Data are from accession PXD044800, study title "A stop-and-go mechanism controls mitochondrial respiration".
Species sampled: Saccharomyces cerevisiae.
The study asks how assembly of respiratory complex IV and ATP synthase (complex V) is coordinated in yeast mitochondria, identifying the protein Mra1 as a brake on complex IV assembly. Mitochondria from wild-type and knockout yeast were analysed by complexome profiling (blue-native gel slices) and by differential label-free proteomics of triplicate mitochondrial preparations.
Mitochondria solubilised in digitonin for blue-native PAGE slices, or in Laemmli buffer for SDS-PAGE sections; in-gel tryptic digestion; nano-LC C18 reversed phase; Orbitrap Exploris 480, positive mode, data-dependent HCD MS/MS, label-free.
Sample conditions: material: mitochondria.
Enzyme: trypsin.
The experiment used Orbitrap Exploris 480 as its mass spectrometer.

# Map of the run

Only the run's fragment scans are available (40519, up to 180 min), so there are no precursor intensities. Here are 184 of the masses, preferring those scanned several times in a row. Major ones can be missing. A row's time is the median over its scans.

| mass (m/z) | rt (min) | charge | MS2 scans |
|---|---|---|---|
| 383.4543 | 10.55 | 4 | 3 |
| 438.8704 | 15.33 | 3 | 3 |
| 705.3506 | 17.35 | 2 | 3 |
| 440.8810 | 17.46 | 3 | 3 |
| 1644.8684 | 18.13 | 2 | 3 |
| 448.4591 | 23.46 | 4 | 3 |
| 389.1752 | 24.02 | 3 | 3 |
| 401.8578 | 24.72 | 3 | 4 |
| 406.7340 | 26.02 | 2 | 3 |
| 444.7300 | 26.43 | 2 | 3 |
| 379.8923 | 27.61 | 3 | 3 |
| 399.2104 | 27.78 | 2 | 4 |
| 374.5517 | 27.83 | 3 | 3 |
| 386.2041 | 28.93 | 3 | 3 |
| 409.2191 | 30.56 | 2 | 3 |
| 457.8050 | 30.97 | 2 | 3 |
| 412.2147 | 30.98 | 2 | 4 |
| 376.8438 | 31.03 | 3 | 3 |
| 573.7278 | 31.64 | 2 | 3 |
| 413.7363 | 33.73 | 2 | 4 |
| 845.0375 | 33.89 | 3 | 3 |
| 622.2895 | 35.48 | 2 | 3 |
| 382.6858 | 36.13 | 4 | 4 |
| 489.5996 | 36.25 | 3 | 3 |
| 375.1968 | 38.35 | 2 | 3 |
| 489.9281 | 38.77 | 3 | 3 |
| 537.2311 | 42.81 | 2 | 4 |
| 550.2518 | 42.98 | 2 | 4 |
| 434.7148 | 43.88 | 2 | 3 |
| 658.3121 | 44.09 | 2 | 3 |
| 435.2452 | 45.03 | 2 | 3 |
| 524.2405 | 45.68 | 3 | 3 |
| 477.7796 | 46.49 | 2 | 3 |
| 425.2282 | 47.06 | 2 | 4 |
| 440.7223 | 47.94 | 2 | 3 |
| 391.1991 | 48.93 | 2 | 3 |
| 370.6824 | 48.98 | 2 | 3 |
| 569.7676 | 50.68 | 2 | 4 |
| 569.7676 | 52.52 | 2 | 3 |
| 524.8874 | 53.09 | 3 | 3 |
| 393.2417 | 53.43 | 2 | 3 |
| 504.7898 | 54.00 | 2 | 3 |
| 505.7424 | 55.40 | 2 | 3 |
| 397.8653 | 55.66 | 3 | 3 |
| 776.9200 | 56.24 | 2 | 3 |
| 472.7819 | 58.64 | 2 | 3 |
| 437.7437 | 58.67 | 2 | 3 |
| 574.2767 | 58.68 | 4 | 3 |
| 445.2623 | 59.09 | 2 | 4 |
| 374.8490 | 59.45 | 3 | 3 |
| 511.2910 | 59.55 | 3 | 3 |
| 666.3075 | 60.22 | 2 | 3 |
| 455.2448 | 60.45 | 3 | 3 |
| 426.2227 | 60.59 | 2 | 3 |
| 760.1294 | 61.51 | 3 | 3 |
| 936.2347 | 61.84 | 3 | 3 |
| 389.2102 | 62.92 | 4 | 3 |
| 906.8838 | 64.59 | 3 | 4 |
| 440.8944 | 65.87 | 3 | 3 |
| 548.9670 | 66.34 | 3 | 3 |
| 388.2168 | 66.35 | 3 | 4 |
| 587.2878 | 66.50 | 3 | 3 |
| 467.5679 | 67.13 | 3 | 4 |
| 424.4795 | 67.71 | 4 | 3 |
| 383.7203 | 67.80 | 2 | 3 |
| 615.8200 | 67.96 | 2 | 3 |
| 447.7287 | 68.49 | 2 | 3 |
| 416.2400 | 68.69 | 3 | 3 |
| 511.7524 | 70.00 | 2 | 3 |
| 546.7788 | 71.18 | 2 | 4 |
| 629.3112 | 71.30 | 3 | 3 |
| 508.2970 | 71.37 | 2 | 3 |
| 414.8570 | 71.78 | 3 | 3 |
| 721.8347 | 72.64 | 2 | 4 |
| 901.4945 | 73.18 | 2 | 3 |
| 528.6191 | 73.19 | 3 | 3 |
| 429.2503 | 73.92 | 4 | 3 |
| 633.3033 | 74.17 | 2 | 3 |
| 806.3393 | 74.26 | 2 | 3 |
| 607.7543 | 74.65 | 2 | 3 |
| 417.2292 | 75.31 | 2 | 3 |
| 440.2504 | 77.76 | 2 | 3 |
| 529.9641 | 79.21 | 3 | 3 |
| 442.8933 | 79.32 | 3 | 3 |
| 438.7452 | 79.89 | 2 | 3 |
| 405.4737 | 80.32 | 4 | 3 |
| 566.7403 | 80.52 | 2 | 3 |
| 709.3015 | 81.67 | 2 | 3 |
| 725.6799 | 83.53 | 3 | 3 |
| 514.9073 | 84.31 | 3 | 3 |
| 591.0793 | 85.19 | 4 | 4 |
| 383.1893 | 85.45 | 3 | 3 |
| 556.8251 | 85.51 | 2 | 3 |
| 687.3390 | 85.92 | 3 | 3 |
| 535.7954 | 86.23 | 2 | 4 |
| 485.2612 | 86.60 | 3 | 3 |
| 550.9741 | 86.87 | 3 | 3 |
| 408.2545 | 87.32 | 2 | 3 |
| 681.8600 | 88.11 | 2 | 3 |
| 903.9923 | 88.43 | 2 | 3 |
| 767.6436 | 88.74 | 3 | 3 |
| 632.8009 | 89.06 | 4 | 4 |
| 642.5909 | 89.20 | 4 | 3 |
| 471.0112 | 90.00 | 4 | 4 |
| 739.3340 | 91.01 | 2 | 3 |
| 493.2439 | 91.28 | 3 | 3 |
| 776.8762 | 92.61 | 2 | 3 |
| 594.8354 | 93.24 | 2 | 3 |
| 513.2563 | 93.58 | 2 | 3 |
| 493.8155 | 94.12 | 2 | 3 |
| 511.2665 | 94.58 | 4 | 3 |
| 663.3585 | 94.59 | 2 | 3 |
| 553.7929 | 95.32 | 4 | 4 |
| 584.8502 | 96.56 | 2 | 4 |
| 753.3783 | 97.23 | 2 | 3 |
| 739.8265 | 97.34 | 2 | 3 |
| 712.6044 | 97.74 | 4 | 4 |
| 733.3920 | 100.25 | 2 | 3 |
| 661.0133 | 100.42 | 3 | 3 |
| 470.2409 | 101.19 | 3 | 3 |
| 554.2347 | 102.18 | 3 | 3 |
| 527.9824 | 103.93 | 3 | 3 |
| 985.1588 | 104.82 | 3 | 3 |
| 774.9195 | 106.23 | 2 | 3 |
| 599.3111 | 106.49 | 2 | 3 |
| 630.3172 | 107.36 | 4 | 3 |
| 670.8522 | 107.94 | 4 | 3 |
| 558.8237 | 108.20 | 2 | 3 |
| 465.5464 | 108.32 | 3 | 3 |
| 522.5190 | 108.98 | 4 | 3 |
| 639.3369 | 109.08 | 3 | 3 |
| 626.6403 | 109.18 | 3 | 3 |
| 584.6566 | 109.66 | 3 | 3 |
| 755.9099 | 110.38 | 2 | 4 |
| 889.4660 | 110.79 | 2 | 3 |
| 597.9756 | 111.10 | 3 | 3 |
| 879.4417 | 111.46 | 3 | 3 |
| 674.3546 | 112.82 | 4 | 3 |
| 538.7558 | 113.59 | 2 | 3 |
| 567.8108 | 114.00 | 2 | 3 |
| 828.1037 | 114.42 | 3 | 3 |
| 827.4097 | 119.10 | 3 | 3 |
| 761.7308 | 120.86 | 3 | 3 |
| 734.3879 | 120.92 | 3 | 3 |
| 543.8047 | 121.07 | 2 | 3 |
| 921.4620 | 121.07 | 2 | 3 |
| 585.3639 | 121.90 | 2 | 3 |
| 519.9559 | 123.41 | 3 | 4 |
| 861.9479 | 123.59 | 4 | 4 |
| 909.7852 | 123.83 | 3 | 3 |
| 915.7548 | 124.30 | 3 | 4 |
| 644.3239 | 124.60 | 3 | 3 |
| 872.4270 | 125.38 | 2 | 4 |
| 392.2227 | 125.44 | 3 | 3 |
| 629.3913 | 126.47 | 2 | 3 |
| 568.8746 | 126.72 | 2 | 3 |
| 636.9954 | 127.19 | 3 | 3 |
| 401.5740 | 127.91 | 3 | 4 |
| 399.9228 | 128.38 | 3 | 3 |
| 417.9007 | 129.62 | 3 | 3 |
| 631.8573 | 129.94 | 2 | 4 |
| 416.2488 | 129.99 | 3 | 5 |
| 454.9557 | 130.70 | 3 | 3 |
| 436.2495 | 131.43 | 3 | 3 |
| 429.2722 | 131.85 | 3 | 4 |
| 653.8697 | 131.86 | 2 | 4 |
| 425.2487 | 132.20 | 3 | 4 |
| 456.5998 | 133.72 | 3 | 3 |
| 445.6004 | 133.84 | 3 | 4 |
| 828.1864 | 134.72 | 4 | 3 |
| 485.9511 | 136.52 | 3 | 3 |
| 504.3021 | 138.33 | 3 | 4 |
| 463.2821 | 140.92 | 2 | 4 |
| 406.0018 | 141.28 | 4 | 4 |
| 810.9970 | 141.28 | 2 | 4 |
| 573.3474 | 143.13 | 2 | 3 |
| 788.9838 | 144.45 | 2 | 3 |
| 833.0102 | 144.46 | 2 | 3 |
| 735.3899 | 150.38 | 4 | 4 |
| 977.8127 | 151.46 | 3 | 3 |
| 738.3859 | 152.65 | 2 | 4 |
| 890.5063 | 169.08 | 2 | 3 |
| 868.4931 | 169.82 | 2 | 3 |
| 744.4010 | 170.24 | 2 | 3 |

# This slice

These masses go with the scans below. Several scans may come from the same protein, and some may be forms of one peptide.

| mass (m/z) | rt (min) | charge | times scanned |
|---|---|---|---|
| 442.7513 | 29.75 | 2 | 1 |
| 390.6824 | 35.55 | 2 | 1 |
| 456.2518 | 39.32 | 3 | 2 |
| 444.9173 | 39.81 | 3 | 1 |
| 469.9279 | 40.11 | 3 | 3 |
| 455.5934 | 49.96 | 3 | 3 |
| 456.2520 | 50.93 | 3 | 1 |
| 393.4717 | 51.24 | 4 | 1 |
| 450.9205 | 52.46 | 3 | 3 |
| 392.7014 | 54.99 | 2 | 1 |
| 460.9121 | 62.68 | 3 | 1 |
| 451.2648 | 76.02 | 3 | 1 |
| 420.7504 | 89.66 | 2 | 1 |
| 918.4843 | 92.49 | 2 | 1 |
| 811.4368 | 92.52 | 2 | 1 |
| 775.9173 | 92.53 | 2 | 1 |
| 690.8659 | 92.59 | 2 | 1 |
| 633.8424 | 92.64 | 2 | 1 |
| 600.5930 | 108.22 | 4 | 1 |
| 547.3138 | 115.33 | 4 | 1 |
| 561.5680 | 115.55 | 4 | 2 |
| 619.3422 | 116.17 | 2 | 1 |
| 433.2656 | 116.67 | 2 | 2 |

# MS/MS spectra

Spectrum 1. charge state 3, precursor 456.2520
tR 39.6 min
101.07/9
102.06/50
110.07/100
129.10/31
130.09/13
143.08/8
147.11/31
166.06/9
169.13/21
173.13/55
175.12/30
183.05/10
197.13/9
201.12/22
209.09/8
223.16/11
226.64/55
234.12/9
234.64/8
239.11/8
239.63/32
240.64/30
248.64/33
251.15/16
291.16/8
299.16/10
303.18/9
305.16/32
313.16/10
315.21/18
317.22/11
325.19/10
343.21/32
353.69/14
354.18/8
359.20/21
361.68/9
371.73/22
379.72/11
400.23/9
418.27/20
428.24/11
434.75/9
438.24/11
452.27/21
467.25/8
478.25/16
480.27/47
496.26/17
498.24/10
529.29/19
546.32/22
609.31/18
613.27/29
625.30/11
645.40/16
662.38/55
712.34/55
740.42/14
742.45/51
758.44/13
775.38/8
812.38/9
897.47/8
Peak identities: 147.11 (y1 +K) | 317.22 (y3 +GL) | 418.27 (y4 +T) | 546.32 (y5 +Q) | 645.40 (y6 +V) | 742.45 (y7 +P) | 371.73 (y7²⁺) | 343.21 (b3 +RSV) | 496.26 (b4 +H(+15.99)) | 248.64 (b4²⁺) | 625.30 (b5 +E) | 313.16 (b5²⁺) | 361.68 (b6²⁺ +P) | 129.10 (y1-H2O) | 130.09 (y1-NH3) | 201.12 (y4-NH3²⁺) | 478.25 (b4-H2O) | 239.63 (b4-H2O²⁺) | 315.21 (a3) | 325.19 (PVQ internal) | 101.07 (immonium Q) | 102.06 (immonium E) | 110.07 (immonium H)
Hits:
  RSVH(+15.99)EPVQTGLK [possible, 45%]
  RSVHEP(+15.99)VQTGLK [unlikely, 30%]
Source protein: ATP synthase subunit alpha, mitochondrial (ATP1, P07251), if the peptide is right

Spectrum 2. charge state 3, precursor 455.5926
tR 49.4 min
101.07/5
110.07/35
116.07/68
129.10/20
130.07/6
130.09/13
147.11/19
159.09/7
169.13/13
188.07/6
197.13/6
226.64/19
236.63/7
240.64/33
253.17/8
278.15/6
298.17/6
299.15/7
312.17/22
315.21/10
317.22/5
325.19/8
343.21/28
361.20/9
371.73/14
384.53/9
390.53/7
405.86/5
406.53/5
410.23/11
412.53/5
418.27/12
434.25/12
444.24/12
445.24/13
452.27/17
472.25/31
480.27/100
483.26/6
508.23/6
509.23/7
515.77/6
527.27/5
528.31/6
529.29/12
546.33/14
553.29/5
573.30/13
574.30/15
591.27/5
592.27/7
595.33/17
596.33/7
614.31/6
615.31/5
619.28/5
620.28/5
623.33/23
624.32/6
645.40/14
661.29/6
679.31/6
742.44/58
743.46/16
Peak identities: 147.11 (y1 +K) | 317.22 (y3 +GL) | 418.27 (y4 +T) | 546.33 (y5 +Q) | 645.40 (y6 +V) | 742.44 (y7 +P) | 371.73 (y7²⁺) | 343.21 (b3 +RSV) | 480.27 (b4 +H) | 240.64 (b4²⁺) | 623.33 (b5 +E(+14.02)) | 312.17 (b5²⁺) | 410.23 (b7²⁺ +PV) | 553.29 (b10²⁺ +QTG) | 129.10 (y1-H2O) | 130.09 (y1-NH3) | 529.29 (y5-NH3) | 434.25 (y8-H2O²⁺) | 596.33 (y11-NH3²⁺) | 515.77 (b9-H2O²⁺) | 315.21 (a3) | 452.27 (a4) | 595.33 (a5) | 169.13 (PV-CO internal) | 197.13 (PV internal) | 325.19 (PVQ internal) | 483.26 (PVQTG internal) | 101.07 (immonium Q) | 110.07 (immonium H)
Hits:
  RSVHE(+14.02)PVQTGLK [probable, 90%]
Source protein: ATP synthase subunit alpha, mitochondrial (ATP1, P07251)

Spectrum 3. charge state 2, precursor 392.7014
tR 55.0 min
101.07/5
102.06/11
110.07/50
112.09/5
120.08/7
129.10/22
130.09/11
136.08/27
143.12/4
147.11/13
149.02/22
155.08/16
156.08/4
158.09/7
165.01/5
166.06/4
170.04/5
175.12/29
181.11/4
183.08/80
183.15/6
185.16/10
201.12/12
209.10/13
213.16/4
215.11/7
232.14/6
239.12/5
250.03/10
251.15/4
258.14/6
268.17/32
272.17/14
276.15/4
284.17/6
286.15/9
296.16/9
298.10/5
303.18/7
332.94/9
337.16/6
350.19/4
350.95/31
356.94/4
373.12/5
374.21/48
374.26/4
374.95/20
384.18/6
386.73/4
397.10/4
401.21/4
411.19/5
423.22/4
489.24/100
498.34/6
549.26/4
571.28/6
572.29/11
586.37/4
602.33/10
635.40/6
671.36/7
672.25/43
Peak identities: 175.12 (y1 +R) | 232.14 (y2 +G) | 303.18 (y3 +A) | 374.21 (y4 +A) | 489.24 (y5 +D) | 602.33 (y6 +I) | 350.19 (y7²⁺ +P) | 183.08 (b2 +(+27.99)-GP) | 296.16 (b3 +I) | 411.19 (b4 +D) | 158.09 (y1-NH3) | 215.11 (y2-NH3) | 286.15 (y3-NH3) | 155.08 (a2) | 268.17 (a3) | 384.18 (precursor-NH3²⁺) | 112.09 (immonium R-NH3)
Hits:
  (+27.99)-GPIDAAGR [probable, 85%]
Source protein: ATP synthase subunit alpha, mitochondrial (ATP1, P07251)

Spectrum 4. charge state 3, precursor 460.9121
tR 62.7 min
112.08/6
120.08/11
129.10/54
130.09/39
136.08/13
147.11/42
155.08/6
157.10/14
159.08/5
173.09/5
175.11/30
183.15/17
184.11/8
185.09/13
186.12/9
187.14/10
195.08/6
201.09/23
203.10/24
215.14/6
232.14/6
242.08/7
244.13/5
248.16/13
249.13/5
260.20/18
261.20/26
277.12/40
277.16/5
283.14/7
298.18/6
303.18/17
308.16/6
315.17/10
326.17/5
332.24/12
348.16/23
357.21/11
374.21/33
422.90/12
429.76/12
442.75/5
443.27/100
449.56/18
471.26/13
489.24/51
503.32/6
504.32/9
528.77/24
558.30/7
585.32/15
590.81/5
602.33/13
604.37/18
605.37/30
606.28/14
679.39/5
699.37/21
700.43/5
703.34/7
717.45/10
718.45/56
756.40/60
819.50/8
Compared with scan 3, this peptide measures about 596.33 Da heavier. Shared peaks include scan 3's y2, y3, y4, y5 and y6.
Peak identities: 232.14 (y2 +GR) | 303.18 (y3 +A) | 374.21 (y4 +A) | 489.24 (y5 +D) | 602.33 (y6 +I) | 699.37 (y7 +P) | 756.40 (y8 +G) | 442.75 (y9²⁺ +K) | 471.26 (y10²⁺ +G) | 528.77 (y11²⁺ +D) | 585.32 (y12²⁺ +I) | 422.90 (y13³⁺ +P) | 195.08 (b2-NH3) | 308.16 (b3-NH3) | 184.11 (a2) | 326.17 (PID internal)
Hits:
  NPIDGKGPIDAAGR [confident, 99%]
Source protein: ATP synthase subunit alpha, mitochondrial (ATP1, P07251)

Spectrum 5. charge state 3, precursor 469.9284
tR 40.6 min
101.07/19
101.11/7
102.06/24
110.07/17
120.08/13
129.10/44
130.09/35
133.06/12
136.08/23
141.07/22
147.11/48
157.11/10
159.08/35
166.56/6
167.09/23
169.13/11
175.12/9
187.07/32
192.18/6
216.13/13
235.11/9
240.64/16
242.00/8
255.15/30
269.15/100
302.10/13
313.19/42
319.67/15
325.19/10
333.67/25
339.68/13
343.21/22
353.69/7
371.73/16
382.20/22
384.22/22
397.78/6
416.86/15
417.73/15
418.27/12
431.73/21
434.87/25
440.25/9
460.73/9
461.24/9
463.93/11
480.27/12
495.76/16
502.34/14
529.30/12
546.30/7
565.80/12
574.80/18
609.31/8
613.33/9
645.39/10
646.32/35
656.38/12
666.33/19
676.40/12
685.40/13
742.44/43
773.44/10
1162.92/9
Against scan 2, this peptide measures about 43.01 Da heavier. Shared peaks include that scan's b3, b4, b4²⁺, y1, y4, y6, y7 and y7²⁺. Shifted by that mass, divided by the ion's charge: scan 2's b5 to 666.33, b5²⁺ to 333.67, b7²⁺ to 431.73, b10²⁺ to 574.80.
Peak identities: 147.11 (y1 +K) | 418.27 (y4 +TGL) | 645.39 (y6 +VQ) | 742.44 (y7 +P) | 371.73 (y7²⁺) | 343.21 (b3 +RSV) | 480.27 (b4 +H) | 240.64 (b4²⁺) | 666.33 (b5 +E(+57.02)) | 333.67 (b5²⁺) | 382.20 (b6²⁺ +P) | 431.73 (b7²⁺ +V) | 495.76 (b8²⁺ +Q) | 574.80 (b10²⁺ +TG) | 129.10 (y1-H2O) | 130.09 (y1-NH3) | 529.30 (y5-NH3) | 463.93 (precursor-H2O³⁺) | 325.19 (PVQ internal) | 101.07 (immonium Q) | 101.11 (immonium K) | 110.07 (immonium H)
Hits:
  RSVHE(+57.02)PVQTGLK [likely, 65%]
  RSVH(+57.02)EPVQTGLK [unlikely, 10%]
Source protein: ATP synthase subunit alpha, mitochondrial (ATP1, P07251), if the peptide is right

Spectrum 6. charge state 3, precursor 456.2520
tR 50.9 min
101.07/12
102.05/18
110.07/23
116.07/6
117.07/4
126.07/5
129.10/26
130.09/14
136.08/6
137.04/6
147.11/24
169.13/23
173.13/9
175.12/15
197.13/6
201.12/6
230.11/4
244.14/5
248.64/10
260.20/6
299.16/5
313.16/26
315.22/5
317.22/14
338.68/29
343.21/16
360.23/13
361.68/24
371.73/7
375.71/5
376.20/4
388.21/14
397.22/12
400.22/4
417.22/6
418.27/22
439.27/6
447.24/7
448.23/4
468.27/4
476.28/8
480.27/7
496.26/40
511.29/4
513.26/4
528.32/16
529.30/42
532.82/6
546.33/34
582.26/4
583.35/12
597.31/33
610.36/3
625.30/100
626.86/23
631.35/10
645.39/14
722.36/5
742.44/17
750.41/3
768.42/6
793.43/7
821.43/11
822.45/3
Against scan 2, this peptide measures about 1.98 Da heavier. The peaks in common include that scan's b3, y1, y3, y4, y5, y6, y7 and y7²⁺. Moved by the same mass, divided by the ion's charge: scan 2's b5 to 625.30, b5²⁺ to 313.16.
Peak identities: 147.11 (y1 +K) | 260.20 (y2 +L) | 317.22 (y3 +G) | 418.27 (y4 +T) | 546.33 (y5 +Q) | 645.39 (y6 +V) | 742.44 (y7 +P) | 371.73 (y7²⁺) | 244.14 (b2 +RS) | 343.21 (b3 +V) | 496.26 (b4 +H(+15.99)) | 248.64 (b4²⁺) | 625.30 (b5 +E) | 313.16 (b5²⁺) | 722.36 (b6 +P) | 361.68 (b6²⁺) | 821.43 (b7 +V) | 129.10 (y1-H2O) | 130.09 (y1-NH3) | 201.12 (y4-NH3²⁺) | 528.32 (y5-H2O) | 529.30 (y5-NH3) | 597.31 (y11-NH3²⁺) | 315.22 (a3) | 468.27 (a4) | 793.43 (a7) | 169.13 (PV-CO internal) | 197.13 (PV internal) | 230.11 (QT internal) | 400.22 (QTGL internal) | 101.07 (immonium Q) | 102.05 (immonium E) | 110.07 (immonium H)
Hits:
  RSVH(+15.99)EPVQTGLK [probable, 90%]
Source protein: ATP synthase subunit alpha, mitochondrial (ATP1, P07251)

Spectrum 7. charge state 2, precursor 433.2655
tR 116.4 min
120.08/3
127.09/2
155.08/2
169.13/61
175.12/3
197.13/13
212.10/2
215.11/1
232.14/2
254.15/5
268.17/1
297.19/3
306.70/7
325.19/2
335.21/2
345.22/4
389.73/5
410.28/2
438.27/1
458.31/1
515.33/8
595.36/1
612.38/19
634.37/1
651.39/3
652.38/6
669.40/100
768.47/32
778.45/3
Peak identities: 175.12 (y1 +R) | 232.14 (y2 +G) | 345.22 (y3 +L) | 458.31 (y4 +L) | 515.33 (y5 +G) | 612.38 (y6 +P) | 306.70 (y6²⁺) | 669.40 (y7 +G) | 335.21 (y7²⁺) | 768.47 (y8 +V) | 197.13 (b2 +PV) | 254.15 (b3 +G) | 215.11 (y2-NH3) | 595.36 (y6-NH3) | 652.38 (y7-NH3) | 169.13 (a2) | 127.09 (GP-CO internal) | 155.08 (GP internal) | 212.10 (GPG internal) | 268.17 (PGL internal) | 325.19 (GPGL internal) | 438.27 (PGLLG internal)
Hits:
  PVGPGLLGR [confident, 99%]
Source protein: ATP synthase subunit alpha, mitochondrial (ATP1, P07251)

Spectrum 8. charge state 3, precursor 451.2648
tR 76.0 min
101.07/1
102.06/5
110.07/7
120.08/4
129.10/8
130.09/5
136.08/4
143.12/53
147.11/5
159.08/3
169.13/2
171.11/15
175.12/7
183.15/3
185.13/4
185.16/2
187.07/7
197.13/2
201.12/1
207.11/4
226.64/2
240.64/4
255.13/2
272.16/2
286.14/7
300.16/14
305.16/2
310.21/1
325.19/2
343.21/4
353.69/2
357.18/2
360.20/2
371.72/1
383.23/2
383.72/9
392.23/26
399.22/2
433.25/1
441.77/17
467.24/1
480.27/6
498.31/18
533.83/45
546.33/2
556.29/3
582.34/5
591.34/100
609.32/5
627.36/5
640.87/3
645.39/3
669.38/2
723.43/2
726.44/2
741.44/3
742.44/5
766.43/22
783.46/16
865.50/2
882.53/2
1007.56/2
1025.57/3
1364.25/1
Peak identities: 175.12 (y1 +R) | 360.20 (y3 +GQ) | 783.46 (y7) | 392.23 (y7²⁺) | 882.53 (y8 +V) | 441.77 (y8²⁺) | 498.31 (y9²⁺ +L) | 533.83 (y10²⁺ +A) | 591.34 (y11²⁺ +D) | 640.87 (y12²⁺ +V) | 171.11 (b2 +AV) | 286.14 (b3 +D) | 357.18 (b4 +A) | 556.29 (y5-NH3) | 669.38 (y6-NH3) | 766.43 (y7-NH3) | 383.72 (y7-NH3²⁺) | 865.50 (y8-NH3) | 433.25 (y8-NH3²⁺) | 582.34 (y11-H2O²⁺) | 143.12 (a2) | 159.08 (DA-CO internal) | 169.13 (VP-CO internal) | 185.13 (AL internal) | 187.07 (DA internal) | 197.13 (VP internal) | 300.16 (DAL internal) | 310.21 (LVP internal) | 101.07 (immonium Q)
Hits:
  AVDALVPIGRGQR [confident, 99%]
Source protein: ATP synthase subunit alpha, mitochondrial (ATP1, P07251)

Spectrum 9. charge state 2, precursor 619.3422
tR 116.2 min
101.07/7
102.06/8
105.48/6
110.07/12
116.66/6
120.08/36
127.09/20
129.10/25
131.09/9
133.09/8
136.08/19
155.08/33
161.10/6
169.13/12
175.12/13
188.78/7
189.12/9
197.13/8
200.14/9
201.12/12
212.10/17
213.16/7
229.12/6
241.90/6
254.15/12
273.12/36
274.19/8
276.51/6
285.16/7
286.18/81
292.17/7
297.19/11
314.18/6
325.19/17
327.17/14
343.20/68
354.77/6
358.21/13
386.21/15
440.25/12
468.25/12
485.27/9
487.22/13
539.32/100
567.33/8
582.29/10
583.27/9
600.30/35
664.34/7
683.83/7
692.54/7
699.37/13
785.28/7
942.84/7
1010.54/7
Peak identities: 189.12 (y2 +GL) | 286.18 (y3 +P) | 343.20 (y4 +G) | 539.32 (y6 +PV) | 273.12 (b3 +TGN) | 386.21 (b4 +I) | 485.27 (b5 +V) | 600.30 (b6 +D) | 699.37 (b7 +V) | 325.19 (y4-H2O) | 468.25 (b5-NH3) | 582.29 (b6-H2O) | 358.21 (a4) | 127.09 (GP-CO internal) | 155.08 (GP internal) | 169.13 (VP-CO internal) | 197.13 (VP internal) | 212.10 (GPG internal) | 213.16 (IV internal) | 254.15 (PVG internal) | 285.16 (GNI internal)
Hits:
  TGNIVDVPVGPGL [confident, 99%]
Source protein: ATP synthase subunit alpha, mitochondrial (ATP1, P07251)

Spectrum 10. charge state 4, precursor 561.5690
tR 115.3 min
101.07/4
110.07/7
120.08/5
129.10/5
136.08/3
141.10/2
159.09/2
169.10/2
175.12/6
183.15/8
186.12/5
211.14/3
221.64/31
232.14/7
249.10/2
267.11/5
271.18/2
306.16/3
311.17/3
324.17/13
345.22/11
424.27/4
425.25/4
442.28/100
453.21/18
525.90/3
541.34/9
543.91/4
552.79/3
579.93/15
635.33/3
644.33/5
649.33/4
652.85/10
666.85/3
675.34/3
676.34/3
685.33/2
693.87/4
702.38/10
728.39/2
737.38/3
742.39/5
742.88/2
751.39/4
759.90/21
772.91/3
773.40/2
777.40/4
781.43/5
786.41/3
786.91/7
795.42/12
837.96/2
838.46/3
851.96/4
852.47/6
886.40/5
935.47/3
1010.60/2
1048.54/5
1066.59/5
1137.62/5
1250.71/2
Peak identities: 175.12 (y1 +R) | 232.14 (y2 +G) | 345.22 (y3 +I) | 442.28 (y4 +P) | 221.64 (y4²⁺) | 541.34 (y5 +V) | 271.18 (y5²⁺) | 1010.60 (y10) | 324.17 (b3 +SVH) | 453.21 (b4 +E) | 649.33 (b6 +PV) | 777.40 (b7 +Q) | 935.47 (b9 +TG) | 1048.54 (b10 +L) | 652.85 (b12²⁺ +K(+57.02)A) | 702.38 (b13²⁺ +V) | 759.90 (b14²⁺ +D) | 795.42 (b15²⁺ +A) | 851.96 (b16²⁺ +L) | 424.27 (y4-H2O) | 425.25 (y4-NH3) | 169.10 (b2-H2O) | 306.16 (b3-H2O) | 693.87 (b13-NH3²⁺) | 751.39 (b14-NH3²⁺) | 786.41 (b15-H2O²⁺) | 786.91 (b15-NH3²⁺) | 183.15 (PI-CO internal) | 211.14 (PI internal) | 249.10 (HE-H2O internal) | 267.11 (HE internal) | 101.07 (immonium Q) | 110.07 (immonium H)
Hits:
  SVHEPVQTGLK(+57.02)AVDALVPIGR [probable, 90%]
Source protein: ATP synthase subunit alpha, mitochondrial (ATP1, P07251)

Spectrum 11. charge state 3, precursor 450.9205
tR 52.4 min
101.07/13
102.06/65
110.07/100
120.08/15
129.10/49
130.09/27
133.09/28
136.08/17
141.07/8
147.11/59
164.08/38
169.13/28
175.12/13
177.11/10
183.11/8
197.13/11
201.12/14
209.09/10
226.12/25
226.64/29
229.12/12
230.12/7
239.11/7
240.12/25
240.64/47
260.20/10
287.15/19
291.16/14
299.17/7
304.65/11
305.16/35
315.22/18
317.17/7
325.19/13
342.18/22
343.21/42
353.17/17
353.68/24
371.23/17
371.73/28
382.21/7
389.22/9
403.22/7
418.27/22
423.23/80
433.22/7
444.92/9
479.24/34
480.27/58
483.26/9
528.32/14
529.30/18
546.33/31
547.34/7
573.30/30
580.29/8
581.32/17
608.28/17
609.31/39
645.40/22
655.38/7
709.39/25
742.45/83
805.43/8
Against scan 2, the neutral mass is about 14.02 Da lighter. The peaks in common include scan 2's b4, b4²⁺, y1, y4, y5, y6, y7 and y7²⁺. Shifted by that mass, divided by the ion's charge: that scan's b5 to 609.31, b5²⁺ to 305.16, b7²⁺ to 403.22.
Peak identities: 147.11 (y1 +K) | 260.20 (y2 +L) | 418.27 (y4 +TG) | 546.33 (y5 +Q) | 645.40 (y6 +V) | 742.45 (y7 +P) | 371.73 (y7²⁺) | 343.21 (b3 +RSV) | 480.27 (b4 +H) | 240.64 (b4²⁺) | 609.31 (b5 +E) | 305.16 (b5²⁺) | 353.68 (b6²⁺ +P) | 805.43 (b7 +V) | 403.22 (b7²⁺) | 129.10 (y1-H2O) | 130.09 (y1-NH3) | 201.12 (y4-NH3²⁺) | 528.32 (y5-H2O) | 529.30 (y5-NH3) | 315.22 (a3) | 581.32 (a5) | 444.92 (precursor-H2O³⁺) | 169.13 (PV-CO internal) | 197.13 (PV internal) | 230.12 (QT internal) | 101.07 (immonium Q) | 102.06 (immonium E) | 110.07 (immonium H)
Hits:
  RSVHEPVQTGLK [confident, 99%]
Source protein: ATP synthase subunit alpha, mitochondrial (ATP1, P07251)

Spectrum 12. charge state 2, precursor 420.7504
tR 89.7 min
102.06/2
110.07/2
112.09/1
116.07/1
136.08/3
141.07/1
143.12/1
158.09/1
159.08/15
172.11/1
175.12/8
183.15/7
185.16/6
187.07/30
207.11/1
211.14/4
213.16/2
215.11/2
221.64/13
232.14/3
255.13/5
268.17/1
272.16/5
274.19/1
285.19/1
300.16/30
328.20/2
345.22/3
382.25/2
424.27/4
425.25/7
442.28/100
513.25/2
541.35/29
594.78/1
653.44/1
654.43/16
Against scan 10, this peptide measures about 1402.76 Da lighter. The peaks in common include scan 10's y1, y2, y3, y4, y4²⁺ and y5.
Peak identities: 175.12 (y1 +R) | 232.14 (y2 +G) | 345.22 (y3 +I) | 442.28 (y4 +P) | 221.64 (y4²⁺) | 541.35 (y5 +V) | 654.43 (y6 +L) | 187.07 (b2 +DA) | 300.16 (b3 +L) | 158.09 (y1-NH3) | 215.11 (y2-NH3) | 328.20 (y3-NH3) | 424.27 (y4-H2O) | 425.25 (y4-NH3) | 159.08 (a2) | 272.16 (a3) | 183.15 (PI-CO internal) | 185.16 (LV-CO internal) | 211.14 (PI internal) | 213.16 (LV internal) | 268.17 (PIG internal) | 112.09 (immonium R-NH3)
Hits:
  DALVPIGR [confident, 99%]
Source protein: ATP synthase subunit alpha, mitochondrial (ATP1, P07251)

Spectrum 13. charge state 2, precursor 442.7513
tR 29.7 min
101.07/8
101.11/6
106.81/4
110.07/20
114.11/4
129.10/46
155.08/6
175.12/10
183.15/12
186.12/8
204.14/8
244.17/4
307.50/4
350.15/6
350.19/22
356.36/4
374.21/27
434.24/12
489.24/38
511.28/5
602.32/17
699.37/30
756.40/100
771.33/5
Against scan 4, this peptide measures about 496.23 Da lighter. Shared peaks include that scan's y4, y5, y6, y7 and y8.
Peak identities: 175.12 (y1 +R) | 374.21 (y4 +AAG) | 489.24 (y5 +D) | 602.32 (y6 +I) | 699.37 (y7 +P) | 350.19 (y7²⁺) | 756.40 (y8 +G) | 186.12 (b2 +KG) | 511.28 (b5 +PID) | 101.11 (a1) | 434.24 (precursor-NH3²⁺) | 155.08 (GP internal)
Hits:
  KGPIDAAGR [confident, 99%]
Source protein: ATP synthase subunit alpha, mitochondrial (ATP1, P07251)

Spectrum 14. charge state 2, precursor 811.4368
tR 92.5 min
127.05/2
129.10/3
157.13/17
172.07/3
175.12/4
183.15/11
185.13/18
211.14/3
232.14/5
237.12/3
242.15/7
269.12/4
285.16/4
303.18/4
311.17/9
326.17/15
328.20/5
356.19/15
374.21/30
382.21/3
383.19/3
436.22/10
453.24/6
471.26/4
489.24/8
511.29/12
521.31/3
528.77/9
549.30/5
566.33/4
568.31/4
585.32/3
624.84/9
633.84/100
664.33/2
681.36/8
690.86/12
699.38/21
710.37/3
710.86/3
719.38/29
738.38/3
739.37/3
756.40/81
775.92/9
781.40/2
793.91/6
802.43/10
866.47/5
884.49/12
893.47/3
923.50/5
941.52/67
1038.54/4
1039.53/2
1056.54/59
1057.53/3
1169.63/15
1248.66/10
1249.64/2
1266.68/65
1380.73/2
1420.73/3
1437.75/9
Compared with scan 4, this peptide measures about 241.14 Da heavier. Recurring here: that scan's y3, y4, y5, y7, y8, y10²⁺, y11²⁺ and y12²⁺.
Peak identities: 175.12 (y1 +R) | 232.14 (y2 +G) | 303.18 (y3 +A) | 374.21 (y4 +A) | 489.24 (y5 +D) | 699.38 (y7 +PI) | 756.40 (y8 +G) | 884.49 (y9 +K) | 941.52 (y10 +G) | 471.26 (y10²⁺) | 1056.54 (y11 +D) | 528.77 (y11²⁺) | 1169.63 (y12 +I) | 585.32 (y12²⁺) | 1266.68 (y13 +P) | 633.84 (y13²⁺) | 1380.73 (y14 +N) | 690.86 (y14²⁺) | 1437.75 (y15 +G) | 719.38 (y15²⁺) | 775.92 (y16²⁺ +L) | 185.13 (b2 +AL) | 242.15 (b3 +G) | 356.19 (b4 +N) | 453.24 (b5 +P) | 566.33 (b6 +I) | 681.36 (b7 +D) | 738.38 (b8 +G) | 866.47 (b9 +K) | 923.50 (b10 +G) | 1248.66 (b13 +PID) | 624.84 (b13²⁺) | 739.37 (y8-NH3) | 1038.54 (y11-H2O) | 1039.53 (y11-NH3) | 1420.73 (y15-NH3) | 710.37 (y15-H2O²⁺) | 710.86 (y15-NH3²⁺) | 436.22 (b5-NH3) | 549.30 (b6-NH3) | 664.33 (b7-NH3) | 157.13 (a2) | 328.20 (a4) | 802.43 (precursor-H2O²⁺) | 172.07 (GN internal) | 183.15 (PI-CO internal) | 211.14 (PI internal) | 269.12 (GNP internal) | 285.16 (LGN internal) | 326.17 (PID internal) | 382.21 (LGNP internal) | 383.19 (PIDG internal) | 511.29 (PIDGK internal) | 568.31 (PIDGKG internal)
Hits:
  ALGNPIDGKGPIDAAGR [confident, 99%]
Source protein: ATP synthase subunit alpha, mitochondrial (ATP1, P07251)

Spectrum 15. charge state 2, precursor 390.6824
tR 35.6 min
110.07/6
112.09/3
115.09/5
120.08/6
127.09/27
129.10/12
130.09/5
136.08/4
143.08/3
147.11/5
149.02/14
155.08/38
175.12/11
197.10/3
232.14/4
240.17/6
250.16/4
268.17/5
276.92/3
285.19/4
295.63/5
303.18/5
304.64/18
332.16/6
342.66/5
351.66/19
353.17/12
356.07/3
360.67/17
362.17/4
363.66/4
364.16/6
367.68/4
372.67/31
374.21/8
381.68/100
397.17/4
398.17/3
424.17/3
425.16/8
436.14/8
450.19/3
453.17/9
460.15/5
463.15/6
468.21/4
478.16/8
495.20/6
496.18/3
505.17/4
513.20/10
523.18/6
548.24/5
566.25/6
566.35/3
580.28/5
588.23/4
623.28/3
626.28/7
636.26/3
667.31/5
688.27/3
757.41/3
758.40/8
Against scan 3, the neutral mass is about 4.04 Da lighter. Recurring here: scan 3's y1, y2, y3 and y4.
Peak identities: 175.12 (y1 +R) | 232.14 (y2 +G) | 303.18 (y3 +A) | 374.21 (y4 +A) | 513.20 (y5 +D(+23.96)) | 626.28 (y6 +I) | 362.17 (y7²⁺ +P) | 155.08 (b2 +GP) | 268.17 (b3 +I) | 304.64 (y6-H2O²⁺) | 353.17 (y7-H2O²⁺) | 250.16 (b3-H2O) | 588.23 (b7-H2O) | 127.09 (a2) | 240.17 (a3) | 381.68 (precursor-H2O²⁺) | 115.09 (AA-CO internal) | 143.08 (AA internal) | 112.09 (immonium R-NH3)
Hits:
  GPIDAAGR plus an aluminium ion in place of three protons (+23.958 Da), site not determined [probable, 90%]
Source protein: ATP synthase subunit alpha, mitochondrial (ATP1, P07251)

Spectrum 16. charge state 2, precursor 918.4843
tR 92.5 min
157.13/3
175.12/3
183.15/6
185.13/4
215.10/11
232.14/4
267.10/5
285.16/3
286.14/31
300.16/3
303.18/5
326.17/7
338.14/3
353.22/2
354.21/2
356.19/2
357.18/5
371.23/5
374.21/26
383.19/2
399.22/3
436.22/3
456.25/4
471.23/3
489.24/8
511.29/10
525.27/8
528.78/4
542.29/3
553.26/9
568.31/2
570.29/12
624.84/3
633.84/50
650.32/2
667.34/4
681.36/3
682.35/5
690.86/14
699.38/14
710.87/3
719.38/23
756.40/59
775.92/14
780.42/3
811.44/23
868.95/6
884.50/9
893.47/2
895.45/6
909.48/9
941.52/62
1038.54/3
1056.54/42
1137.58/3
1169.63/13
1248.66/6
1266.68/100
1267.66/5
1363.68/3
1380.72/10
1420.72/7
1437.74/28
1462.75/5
Relative to scan 14, this peptide measures about 214.10 Da heavier. The peaks in common include that scan's y12, y13, y13²⁺, y14, y14²⁺, y15, y15²⁺ and y16²⁺. Moved by the same mass: that scan's b2 to 399.22 (b4 here), b3 to 456.25 (b5 here), b4 to 570.29 (b6 here), b5 to 667.34 (b7 here), b6 to 780.42 (b8 here).
Peak identities: 175.12 (y1 +R) | 232.14 (y2 +G) | 303.18 (y3 +A) | 374.21 (y4 +A) | 489.24 (y5 +D) | 699.38 (y7 +PI) | 756.40 (y8 +G) | 884.50 (y9 +K) | 941.52 (y10 +G) | 1056.54 (y11 +D) | 528.78 (y11²⁺) | 1169.63 (y12 +I) | 1266.68 (y13 +P) | 633.84 (y13²⁺) | 1380.72 (y14 +N) | 690.86 (y14²⁺) | 1437.74 (y15 +G) | 719.38 (y15²⁺) | 775.92 (y16²⁺ +L) | 811.44 (y17²⁺ +A) | 868.95 (y18²⁺ +D) | 215.10 (b2 +VD) | 286.14 (b3 +A) | 399.22 (b4 +L) | 456.25 (b5 +G) | 570.29 (b6 +N) | 667.34 (b7 +P) | 780.42 (b8 +I) | 895.45 (b9 +D) | 1137.58 (b12 +GKG) | 1462.75 (b15 +PID) | 681.36 (y7-H2O) | 682.35 (y7-NH3) | 1038.54 (y11-H2O) | 1248.66 (y13-H2O) | 624.84 (y13-H2O²⁺) | 1363.68 (y14-NH3) | 1420.72 (y15-NH3) | 710.87 (y15-NH3²⁺) | 553.26 (b6-NH3) | 650.32 (b7-NH3) | 371.23 (a4) | 542.29 (a6) | 909.48 (precursor-H2O²⁺) | 157.13 (AL-CO internal) | 185.13 (AL internal) | 285.16 (LGN internal) | 300.16 (DAL internal) | 326.17 (PID internal) | 356.19 (ALGN internal) | 357.18 (DALG internal) | 383.19 (PIDG internal) | 511.29 (PIDGK internal) | 525.27 (PIDAAG internal) | 568.31 (PIDGKG internal)
Hits:
  VDALGNPIDGKGPIDAAGR [confident, 99%]
Source protein: ATP synthase subunit alpha, mitochondrial (ATP1, P07251)

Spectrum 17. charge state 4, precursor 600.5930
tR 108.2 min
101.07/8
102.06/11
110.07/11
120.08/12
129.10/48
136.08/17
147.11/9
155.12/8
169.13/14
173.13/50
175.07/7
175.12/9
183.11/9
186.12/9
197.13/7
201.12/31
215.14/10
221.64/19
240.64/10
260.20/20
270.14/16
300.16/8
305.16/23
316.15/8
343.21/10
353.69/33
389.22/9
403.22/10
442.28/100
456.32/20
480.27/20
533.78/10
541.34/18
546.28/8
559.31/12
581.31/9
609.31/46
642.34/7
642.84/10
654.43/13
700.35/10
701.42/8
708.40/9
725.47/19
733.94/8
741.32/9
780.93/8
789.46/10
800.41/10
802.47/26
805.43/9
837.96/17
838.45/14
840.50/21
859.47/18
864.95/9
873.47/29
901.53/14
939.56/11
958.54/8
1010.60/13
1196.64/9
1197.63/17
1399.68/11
Compared with scan 10, this peptide measures about 156.10 Da heavier. The peaks in common include scan 10's y1, y4, y4²⁺, y5 and y10. Shifted by that mass, divided by the ion's charge: that scan's b3 to 480.27 (b4 here), b4 to 609.31 (b5 here), b6 to 805.43 (b7 here), b14²⁺ to 837.96 (b15²⁺ here), b15²⁺ to 873.47 (b16²⁺ here).
Peak identities: 175.12 (y1 +R) | 442.28 (y4 +PIG) | 221.64 (y4²⁺) | 541.34 (y5 +V) | 654.43 (y6 +L) | 725.47 (y7 +A) | 840.50 (y8 +D) | 939.56 (y9 +V) | 1010.60 (y10 +A) | 733.94 (y14²⁺) | 343.21 (b3 +RSV) | 480.27 (b4 +H) | 240.64 (b4²⁺) | 609.31 (b5 +E) | 305.16 (b5²⁺) | 353.69 (b6²⁺ +P) | 805.43 (b7 +V) | 403.22 (b7²⁺) | 546.28 (b10²⁺ +QTG) | 837.96 (b15²⁺) | 873.47 (b16²⁺ +A) | 789.46 (y15-NH3²⁺) | 864.95 (b16-NH3²⁺) | 581.31 (a5) | 169.13 (PV-CO internal) | 197.13 (PV internal) | 300.16 (DAL internal) | 101.07 (immonium Q) | 102.06 (immonium E) | 110.07 (immonium H)
Hits:
  RSVHEPVQTGLK(+57.02)AVDALVPIGR [likely, 70%]
Source protein: ATP synthase subunit alpha, mitochondrial (ATP1, P07251), if the peptide is right

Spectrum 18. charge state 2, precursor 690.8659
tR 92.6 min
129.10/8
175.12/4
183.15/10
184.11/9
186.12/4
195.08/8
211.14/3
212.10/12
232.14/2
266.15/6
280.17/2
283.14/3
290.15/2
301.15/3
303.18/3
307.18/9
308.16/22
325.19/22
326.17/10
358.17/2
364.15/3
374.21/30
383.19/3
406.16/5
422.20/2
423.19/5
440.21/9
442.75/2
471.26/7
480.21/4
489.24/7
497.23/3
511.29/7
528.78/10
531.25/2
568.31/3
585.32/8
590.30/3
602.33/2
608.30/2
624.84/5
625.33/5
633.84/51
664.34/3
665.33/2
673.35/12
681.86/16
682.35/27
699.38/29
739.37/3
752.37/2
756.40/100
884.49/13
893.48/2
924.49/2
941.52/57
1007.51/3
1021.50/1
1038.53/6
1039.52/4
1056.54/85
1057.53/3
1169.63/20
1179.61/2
Same neutral mass as scan 4, in a different charge state, but 30 min later. The peaks in common include scan 4's y5, y6, y7, y8, y9²⁺, y10²⁺, y11²⁺ and y12²⁺.
Peak identities: 175.12 (y1 +R) | 232.14 (y2 +G) | 303.18 (y3 +A) | 374.21 (y4 +A) | 489.24 (y5 +D) | 602.33 (y6 +I) | 699.38 (y7 +P) | 756.40 (y8 +G) | 884.49 (y9 +K) | 442.75 (y9²⁺) | 941.52 (y10 +G) | 471.26 (y10²⁺) | 1056.54 (y11 +D) | 528.78 (y11²⁺) | 1169.63 (y12 +I) | 585.32 (y12²⁺) | 633.84 (y13²⁺ +P) | 212.10 (b2 +NP) | 325.19 (b3 +I) | 440.21 (b4 +D) | 497.23 (b5 +G) | 625.33 (b6 +K) | 682.35 (b7 +G) | 1007.51 (b10 +PID) | 739.37 (y8-NH3) | 924.49 (y10-NH3) | 1038.53 (y11-H2O) | 1039.52 (y11-NH3) | 624.84 (y13-H2O²⁺) | 195.08 (b2-NH3) | 307.18 (b3-H2O) | 308.16 (b3-NH3) | 422.20 (b4-H2O) | 423.19 (b4-NH3) | 480.21 (b5-NH3) | 608.30 (b6-NH3) | 664.34 (b7-H2O) | 665.33 (b7-NH3) | 184.11 (a2) | 681.86 (precursor-H2O²⁺) | 183.15 (PI-CO internal) | 186.12 (GK internal) | 211.14 (PI internal) | 301.15 (DGK internal) | 326.17 (PID internal) | 358.17 (DGKG internal) | 383.19 (PIDG internal) | 511.29 (PIDGK internal) | 568.31 (PIDGKG internal)
Hits:
  NPIDGKGPIDAAGR [confident, 99%]
Source protein: ATP synthase subunit alpha, mitochondrial (ATP1, P07251)

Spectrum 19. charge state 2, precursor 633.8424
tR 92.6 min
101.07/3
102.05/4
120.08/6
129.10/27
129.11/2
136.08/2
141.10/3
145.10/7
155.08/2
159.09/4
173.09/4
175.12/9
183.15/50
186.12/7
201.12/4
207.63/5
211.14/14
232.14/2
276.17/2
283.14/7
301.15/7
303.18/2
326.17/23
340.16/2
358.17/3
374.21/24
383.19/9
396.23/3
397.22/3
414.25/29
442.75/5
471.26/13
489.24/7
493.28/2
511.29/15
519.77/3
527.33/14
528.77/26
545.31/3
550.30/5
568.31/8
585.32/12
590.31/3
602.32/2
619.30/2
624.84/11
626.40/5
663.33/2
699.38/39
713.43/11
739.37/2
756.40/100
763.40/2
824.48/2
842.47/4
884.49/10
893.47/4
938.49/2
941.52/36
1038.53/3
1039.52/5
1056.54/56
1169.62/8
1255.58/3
Relative to scan 4, this peptide measures about 114.04 Da lighter. Shared peaks include that scan's y5, y6, y7, y8, y9²⁺, y10²⁺, y11²⁺ and y12²⁺.
Peak identities: 175.12 (y1 +R) | 232.14 (y2 +G) | 303.18 (y3 +A) | 374.21 (y4 +A) | 489.24 (y5 +D) | 602.32 (y6 +I) | 699.38 (y7 +P) | 756.40 (y8 +G) | 884.49 (y9 +K) | 442.75 (y9²⁺) | 941.52 (y10 +G) | 471.26 (y10²⁺) | 1056.54 (y11 +D) | 528.77 (y11²⁺) | 1169.62 (y12 +I) | 585.32 (y12²⁺) | 211.14 (b2 +PI) | 326.17 (b3 +D) | 383.19 (b4 +G) | 511.29 (b5 +K) | 568.31 (b6 +G) | 893.47 (b9 +PID) | 1038.53 (y11-H2O) | 1039.52 (y11-NH3) | 519.77 (y11-H2O²⁺) | 493.28 (b5-H2O) | 550.30 (b6-H2O) | 183.15 (a2) | 624.84 (precursor-H2O²⁺) | 155.08 (GP internal) | 186.12 (GK internal) | 301.15 (DGK internal) | 358.17 (DGKG internal) | 129.11 (immonium R)
Hits:
  PIDGKGPIDAAGR [confident, 99%]
Source protein: ATP synthase subunit alpha, mitochondrial (ATP1, P07251)

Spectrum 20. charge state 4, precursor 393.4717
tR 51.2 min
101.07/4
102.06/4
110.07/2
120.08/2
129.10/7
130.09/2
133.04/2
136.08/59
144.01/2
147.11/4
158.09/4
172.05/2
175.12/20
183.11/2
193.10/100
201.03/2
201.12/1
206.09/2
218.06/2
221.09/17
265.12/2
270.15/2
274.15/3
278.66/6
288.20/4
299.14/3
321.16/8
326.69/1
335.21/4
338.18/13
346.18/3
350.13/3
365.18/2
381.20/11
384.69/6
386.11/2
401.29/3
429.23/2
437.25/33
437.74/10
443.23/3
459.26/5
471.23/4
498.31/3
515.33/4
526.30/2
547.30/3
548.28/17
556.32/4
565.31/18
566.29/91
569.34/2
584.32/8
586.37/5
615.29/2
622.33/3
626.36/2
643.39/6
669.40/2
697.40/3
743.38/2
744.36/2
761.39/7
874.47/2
Peak identities: 147.11 (y1 +K) | 761.39 (y7) | 381.20 (y7²⁺) | 874.47 (y8 +I) | 437.74 (y8²⁺) | 471.23 (b4) | 584.32 (b5 +L) | 697.40 (b6 +I) | 129.10 (y1-H2O) | 130.09 (y1-NH3) | 743.38 (y7-H2O) | 744.36 (y7-NH3) | 429.23 (y8-NH3²⁺) | 158.09 (a2) | 443.23 (a4) | 556.32 (a5) | 669.40 (a6) | 101.07 (immonium Q) | 102.06 (immonium E)
Hits:
  GQRELIIGDRQTGK [probable, 90%]
Source protein: ATP synthase subunit alpha, mitochondrial (ATP1, P07251)

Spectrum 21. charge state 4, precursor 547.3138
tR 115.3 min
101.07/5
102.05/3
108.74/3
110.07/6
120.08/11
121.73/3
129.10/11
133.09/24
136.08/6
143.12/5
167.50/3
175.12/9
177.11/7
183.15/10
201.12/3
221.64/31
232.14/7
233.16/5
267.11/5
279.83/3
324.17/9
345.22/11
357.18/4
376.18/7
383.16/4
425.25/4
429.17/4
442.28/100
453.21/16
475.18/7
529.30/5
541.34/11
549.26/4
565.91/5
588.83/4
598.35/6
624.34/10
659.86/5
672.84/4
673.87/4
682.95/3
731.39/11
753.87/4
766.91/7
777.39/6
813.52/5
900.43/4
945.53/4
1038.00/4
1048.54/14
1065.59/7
Compared with scan 10, this peptide measures about 57.02 Da lighter. Shared peaks include scan 10's b7, b10, y1, y2, y3, y4, y4²⁺ and y5. Moved by the same mass, divided by the ion's charge: that scan's b12²⁺ to 624.34, b13²⁺ to 673.87, b14²⁺ to 731.39, b15²⁺ to 766.91.
Peak identities: 175.12 (y1 +R) | 232.14 (y2 +G) | 345.22 (y3 +I) | 442.28 (y4 +P) | 221.64 (y4²⁺) | 541.34 (y5 +V) | 324.17 (b3 +SVH) | 453.21 (b4 +E) | 777.39 (b7 +PVQ) | 1048.54 (b10 +TGL) | 588.83 (b11²⁺ +K) | 624.34 (b12²⁺ +A) | 673.87 (b13²⁺ +V) | 731.39 (b14²⁺ +D) | 766.91 (b15²⁺ +A) | 425.25 (y4-NH3) | 357.18 (AVDA internal) | 101.07 (immonium Q) | 102.05 (immonium E) | 110.07 (immonium H)
Hits:
  SVHEPVQTGLKAVDALVPIGR [confident, 99%]
Source protein: ATP synthase subunit alpha, mitochondrial (ATP1, P07251)

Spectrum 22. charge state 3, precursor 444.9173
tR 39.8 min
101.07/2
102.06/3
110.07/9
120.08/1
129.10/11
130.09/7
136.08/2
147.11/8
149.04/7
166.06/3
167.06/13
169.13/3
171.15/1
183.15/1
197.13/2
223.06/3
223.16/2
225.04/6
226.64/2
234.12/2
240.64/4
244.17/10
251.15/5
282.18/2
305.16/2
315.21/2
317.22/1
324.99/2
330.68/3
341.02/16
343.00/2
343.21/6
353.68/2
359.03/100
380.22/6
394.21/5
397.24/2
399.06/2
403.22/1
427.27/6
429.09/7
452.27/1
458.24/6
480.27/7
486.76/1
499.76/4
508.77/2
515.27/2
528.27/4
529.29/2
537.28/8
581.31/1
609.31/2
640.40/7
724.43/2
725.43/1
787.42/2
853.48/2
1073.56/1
Peak identities: no assignments
Hits: unassigned

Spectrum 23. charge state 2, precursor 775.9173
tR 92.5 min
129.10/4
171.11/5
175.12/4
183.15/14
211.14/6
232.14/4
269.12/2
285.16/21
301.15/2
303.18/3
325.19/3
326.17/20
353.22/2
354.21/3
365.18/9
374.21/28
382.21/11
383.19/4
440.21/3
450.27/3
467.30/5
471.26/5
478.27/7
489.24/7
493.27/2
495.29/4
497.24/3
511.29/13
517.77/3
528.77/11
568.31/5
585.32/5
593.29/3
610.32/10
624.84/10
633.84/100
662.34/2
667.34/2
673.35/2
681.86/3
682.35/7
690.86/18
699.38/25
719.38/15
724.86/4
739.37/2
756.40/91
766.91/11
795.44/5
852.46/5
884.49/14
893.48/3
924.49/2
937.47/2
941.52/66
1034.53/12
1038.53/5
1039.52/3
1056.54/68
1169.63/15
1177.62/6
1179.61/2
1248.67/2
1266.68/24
Compared with scan 14, the neutral mass is about 71.04 Da lighter. Shared peaks include that scan's y11, y11²⁺, y12, y12²⁺, y13, y13²⁺, y14²⁺ and y15²⁺. Shifted by that mass: that scan's b3 to 171.11 (b2 here), b4 to 285.16 (b3 here), b5 to 382.21 (b4 here), b6 to 495.29 (b5 here), b7 to 610.32 (b6 here).
Peak identities: 175.12 (y1 +R) | 232.14 (y2 +G) | 303.18 (y3 +A) | 374.21 (y4 +A) | 489.24 (y5 +D) | 699.38 (y7 +PI) | 756.40 (y8 +G) | 884.49 (y9 +K) | 941.52 (y10 +G) | 471.26 (y10²⁺) | 1056.54 (y11 +D) | 528.77 (y11²⁺) | 1169.63 (y12 +I) | 585.32 (y12²⁺) | 1266.68 (y13 +P) | 633.84 (y13²⁺) | 690.86 (y14²⁺ +N) | 719.38 (y15²⁺ +G) | 171.11 (b2 +LG) | 285.16 (b3 +N) | 382.21 (b4 +P) | 495.29 (b5 +I) | 610.32 (b6 +D) | 667.34 (b7 +G) | 795.44 (b8 +K) | 852.46 (b9 +G) | 1177.62 (b12 +PID) | 1248.67 (b13 +A) | 624.84 (b13²⁺) | 682.35 (y7-NH3) | 739.37 (y8-NH3) | 924.49 (y10-NH3) | 1038.53 (y11-H2O) | 1039.52 (y11-NH3) | 681.86 (y14-H2O²⁺) | 365.18 (b4-NH3) | 478.27 (b5-NH3) | 593.29 (b6-NH3) | 354.21 (a4) | 467.30 (a5) | 766.91 (precursor-H2O²⁺) | 183.15 (PI-CO internal) | 211.14 (PI internal) | 269.12 (GNP internal) | 301.15 (DGK internal) | 325.19 (NPI internal) | 326.17 (PID internal) | 383.19 (PIDG internal) | 440.21 (NPID internal) | 511.29 (PIDGK internal) | 568.31 (PIDGKG internal)
Hits:
  LGNPIDGKGPIDAAGR [confident, 99%]
Source protein: ATP synthase subunit alpha, mitochondrial (ATP1, P07251)

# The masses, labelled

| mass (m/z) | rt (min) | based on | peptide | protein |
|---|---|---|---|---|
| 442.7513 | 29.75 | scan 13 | KGPIDAAGR | ATP1 |
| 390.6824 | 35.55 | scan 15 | GPIDAAGR plus an aluminium ion in place of three protons (+23.958 Da), site not determined | ATP1 |
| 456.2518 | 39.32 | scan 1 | RSVH(+15.99)EPVQTGLK (only a guess) | ATP1, if the peptide is right |
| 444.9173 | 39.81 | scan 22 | not assigned | - |
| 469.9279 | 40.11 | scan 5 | RSVHE(+57.02)PVQTGLK (uncertain) | ATP1, if the peptide is right |
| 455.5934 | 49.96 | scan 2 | RSVHE(+14.02)PVQTGLK | ATP1 |
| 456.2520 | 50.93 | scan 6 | RSVH(+15.99)EPVQTGLK | ATP1 |
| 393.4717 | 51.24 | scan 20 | GQRELIIGDRQTGK | ATP1 |
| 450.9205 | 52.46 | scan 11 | RSVHEPVQTGLK | ATP1 |
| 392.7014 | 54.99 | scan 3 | (+27.99)-GPIDAAGR | ATP1 |
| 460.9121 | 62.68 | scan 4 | NPIDGKGPIDAAGR | ATP1 |
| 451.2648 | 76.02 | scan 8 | AVDALVPIGRGQR | ATP1 |
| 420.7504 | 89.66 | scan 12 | DALVPIGR | ATP1 |
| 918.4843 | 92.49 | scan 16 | VDALGNPIDGKGPIDAAGR | ATP1 |
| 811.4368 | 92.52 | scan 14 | ALGNPIDGKGPIDAAGR | ATP1 |
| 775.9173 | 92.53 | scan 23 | LGNPIDGKGPIDAAGR | ATP1 |
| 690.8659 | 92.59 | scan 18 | NPIDGKGPIDAAGR | ATP1 |
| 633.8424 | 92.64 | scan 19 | PIDGKGPIDAAGR | ATP1 |
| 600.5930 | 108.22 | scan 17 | RSVHEPVQTGLK(+57.02)AVDALVPIGR (uncertain) | ATP1, if the peptide is right |
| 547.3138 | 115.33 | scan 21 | SVHEPVQTGLKAVDALVPIGR | ATP1 |
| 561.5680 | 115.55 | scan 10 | SVHEPVQTGLK(+57.02)AVDALVPIGR | ATP1 |
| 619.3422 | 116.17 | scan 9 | TGNIVDVPVGPGL | ATP1 |
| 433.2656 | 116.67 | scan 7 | PVGPGLLGR | ATP1 |

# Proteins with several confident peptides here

- Scans 2, 3, 4, 6, 7, 8, 9, 10, 11, 12, 13, 14, 15, 16, 18, 19, 20, 21 and 23: 14 peptides of ATP synthase subunit alpha, mitochondrial (ATP1, P07251). These scans cover residues 128-143, 145-163 and 177-212 of its 545 residues. Scans 1, 5 and 17 may belong here too.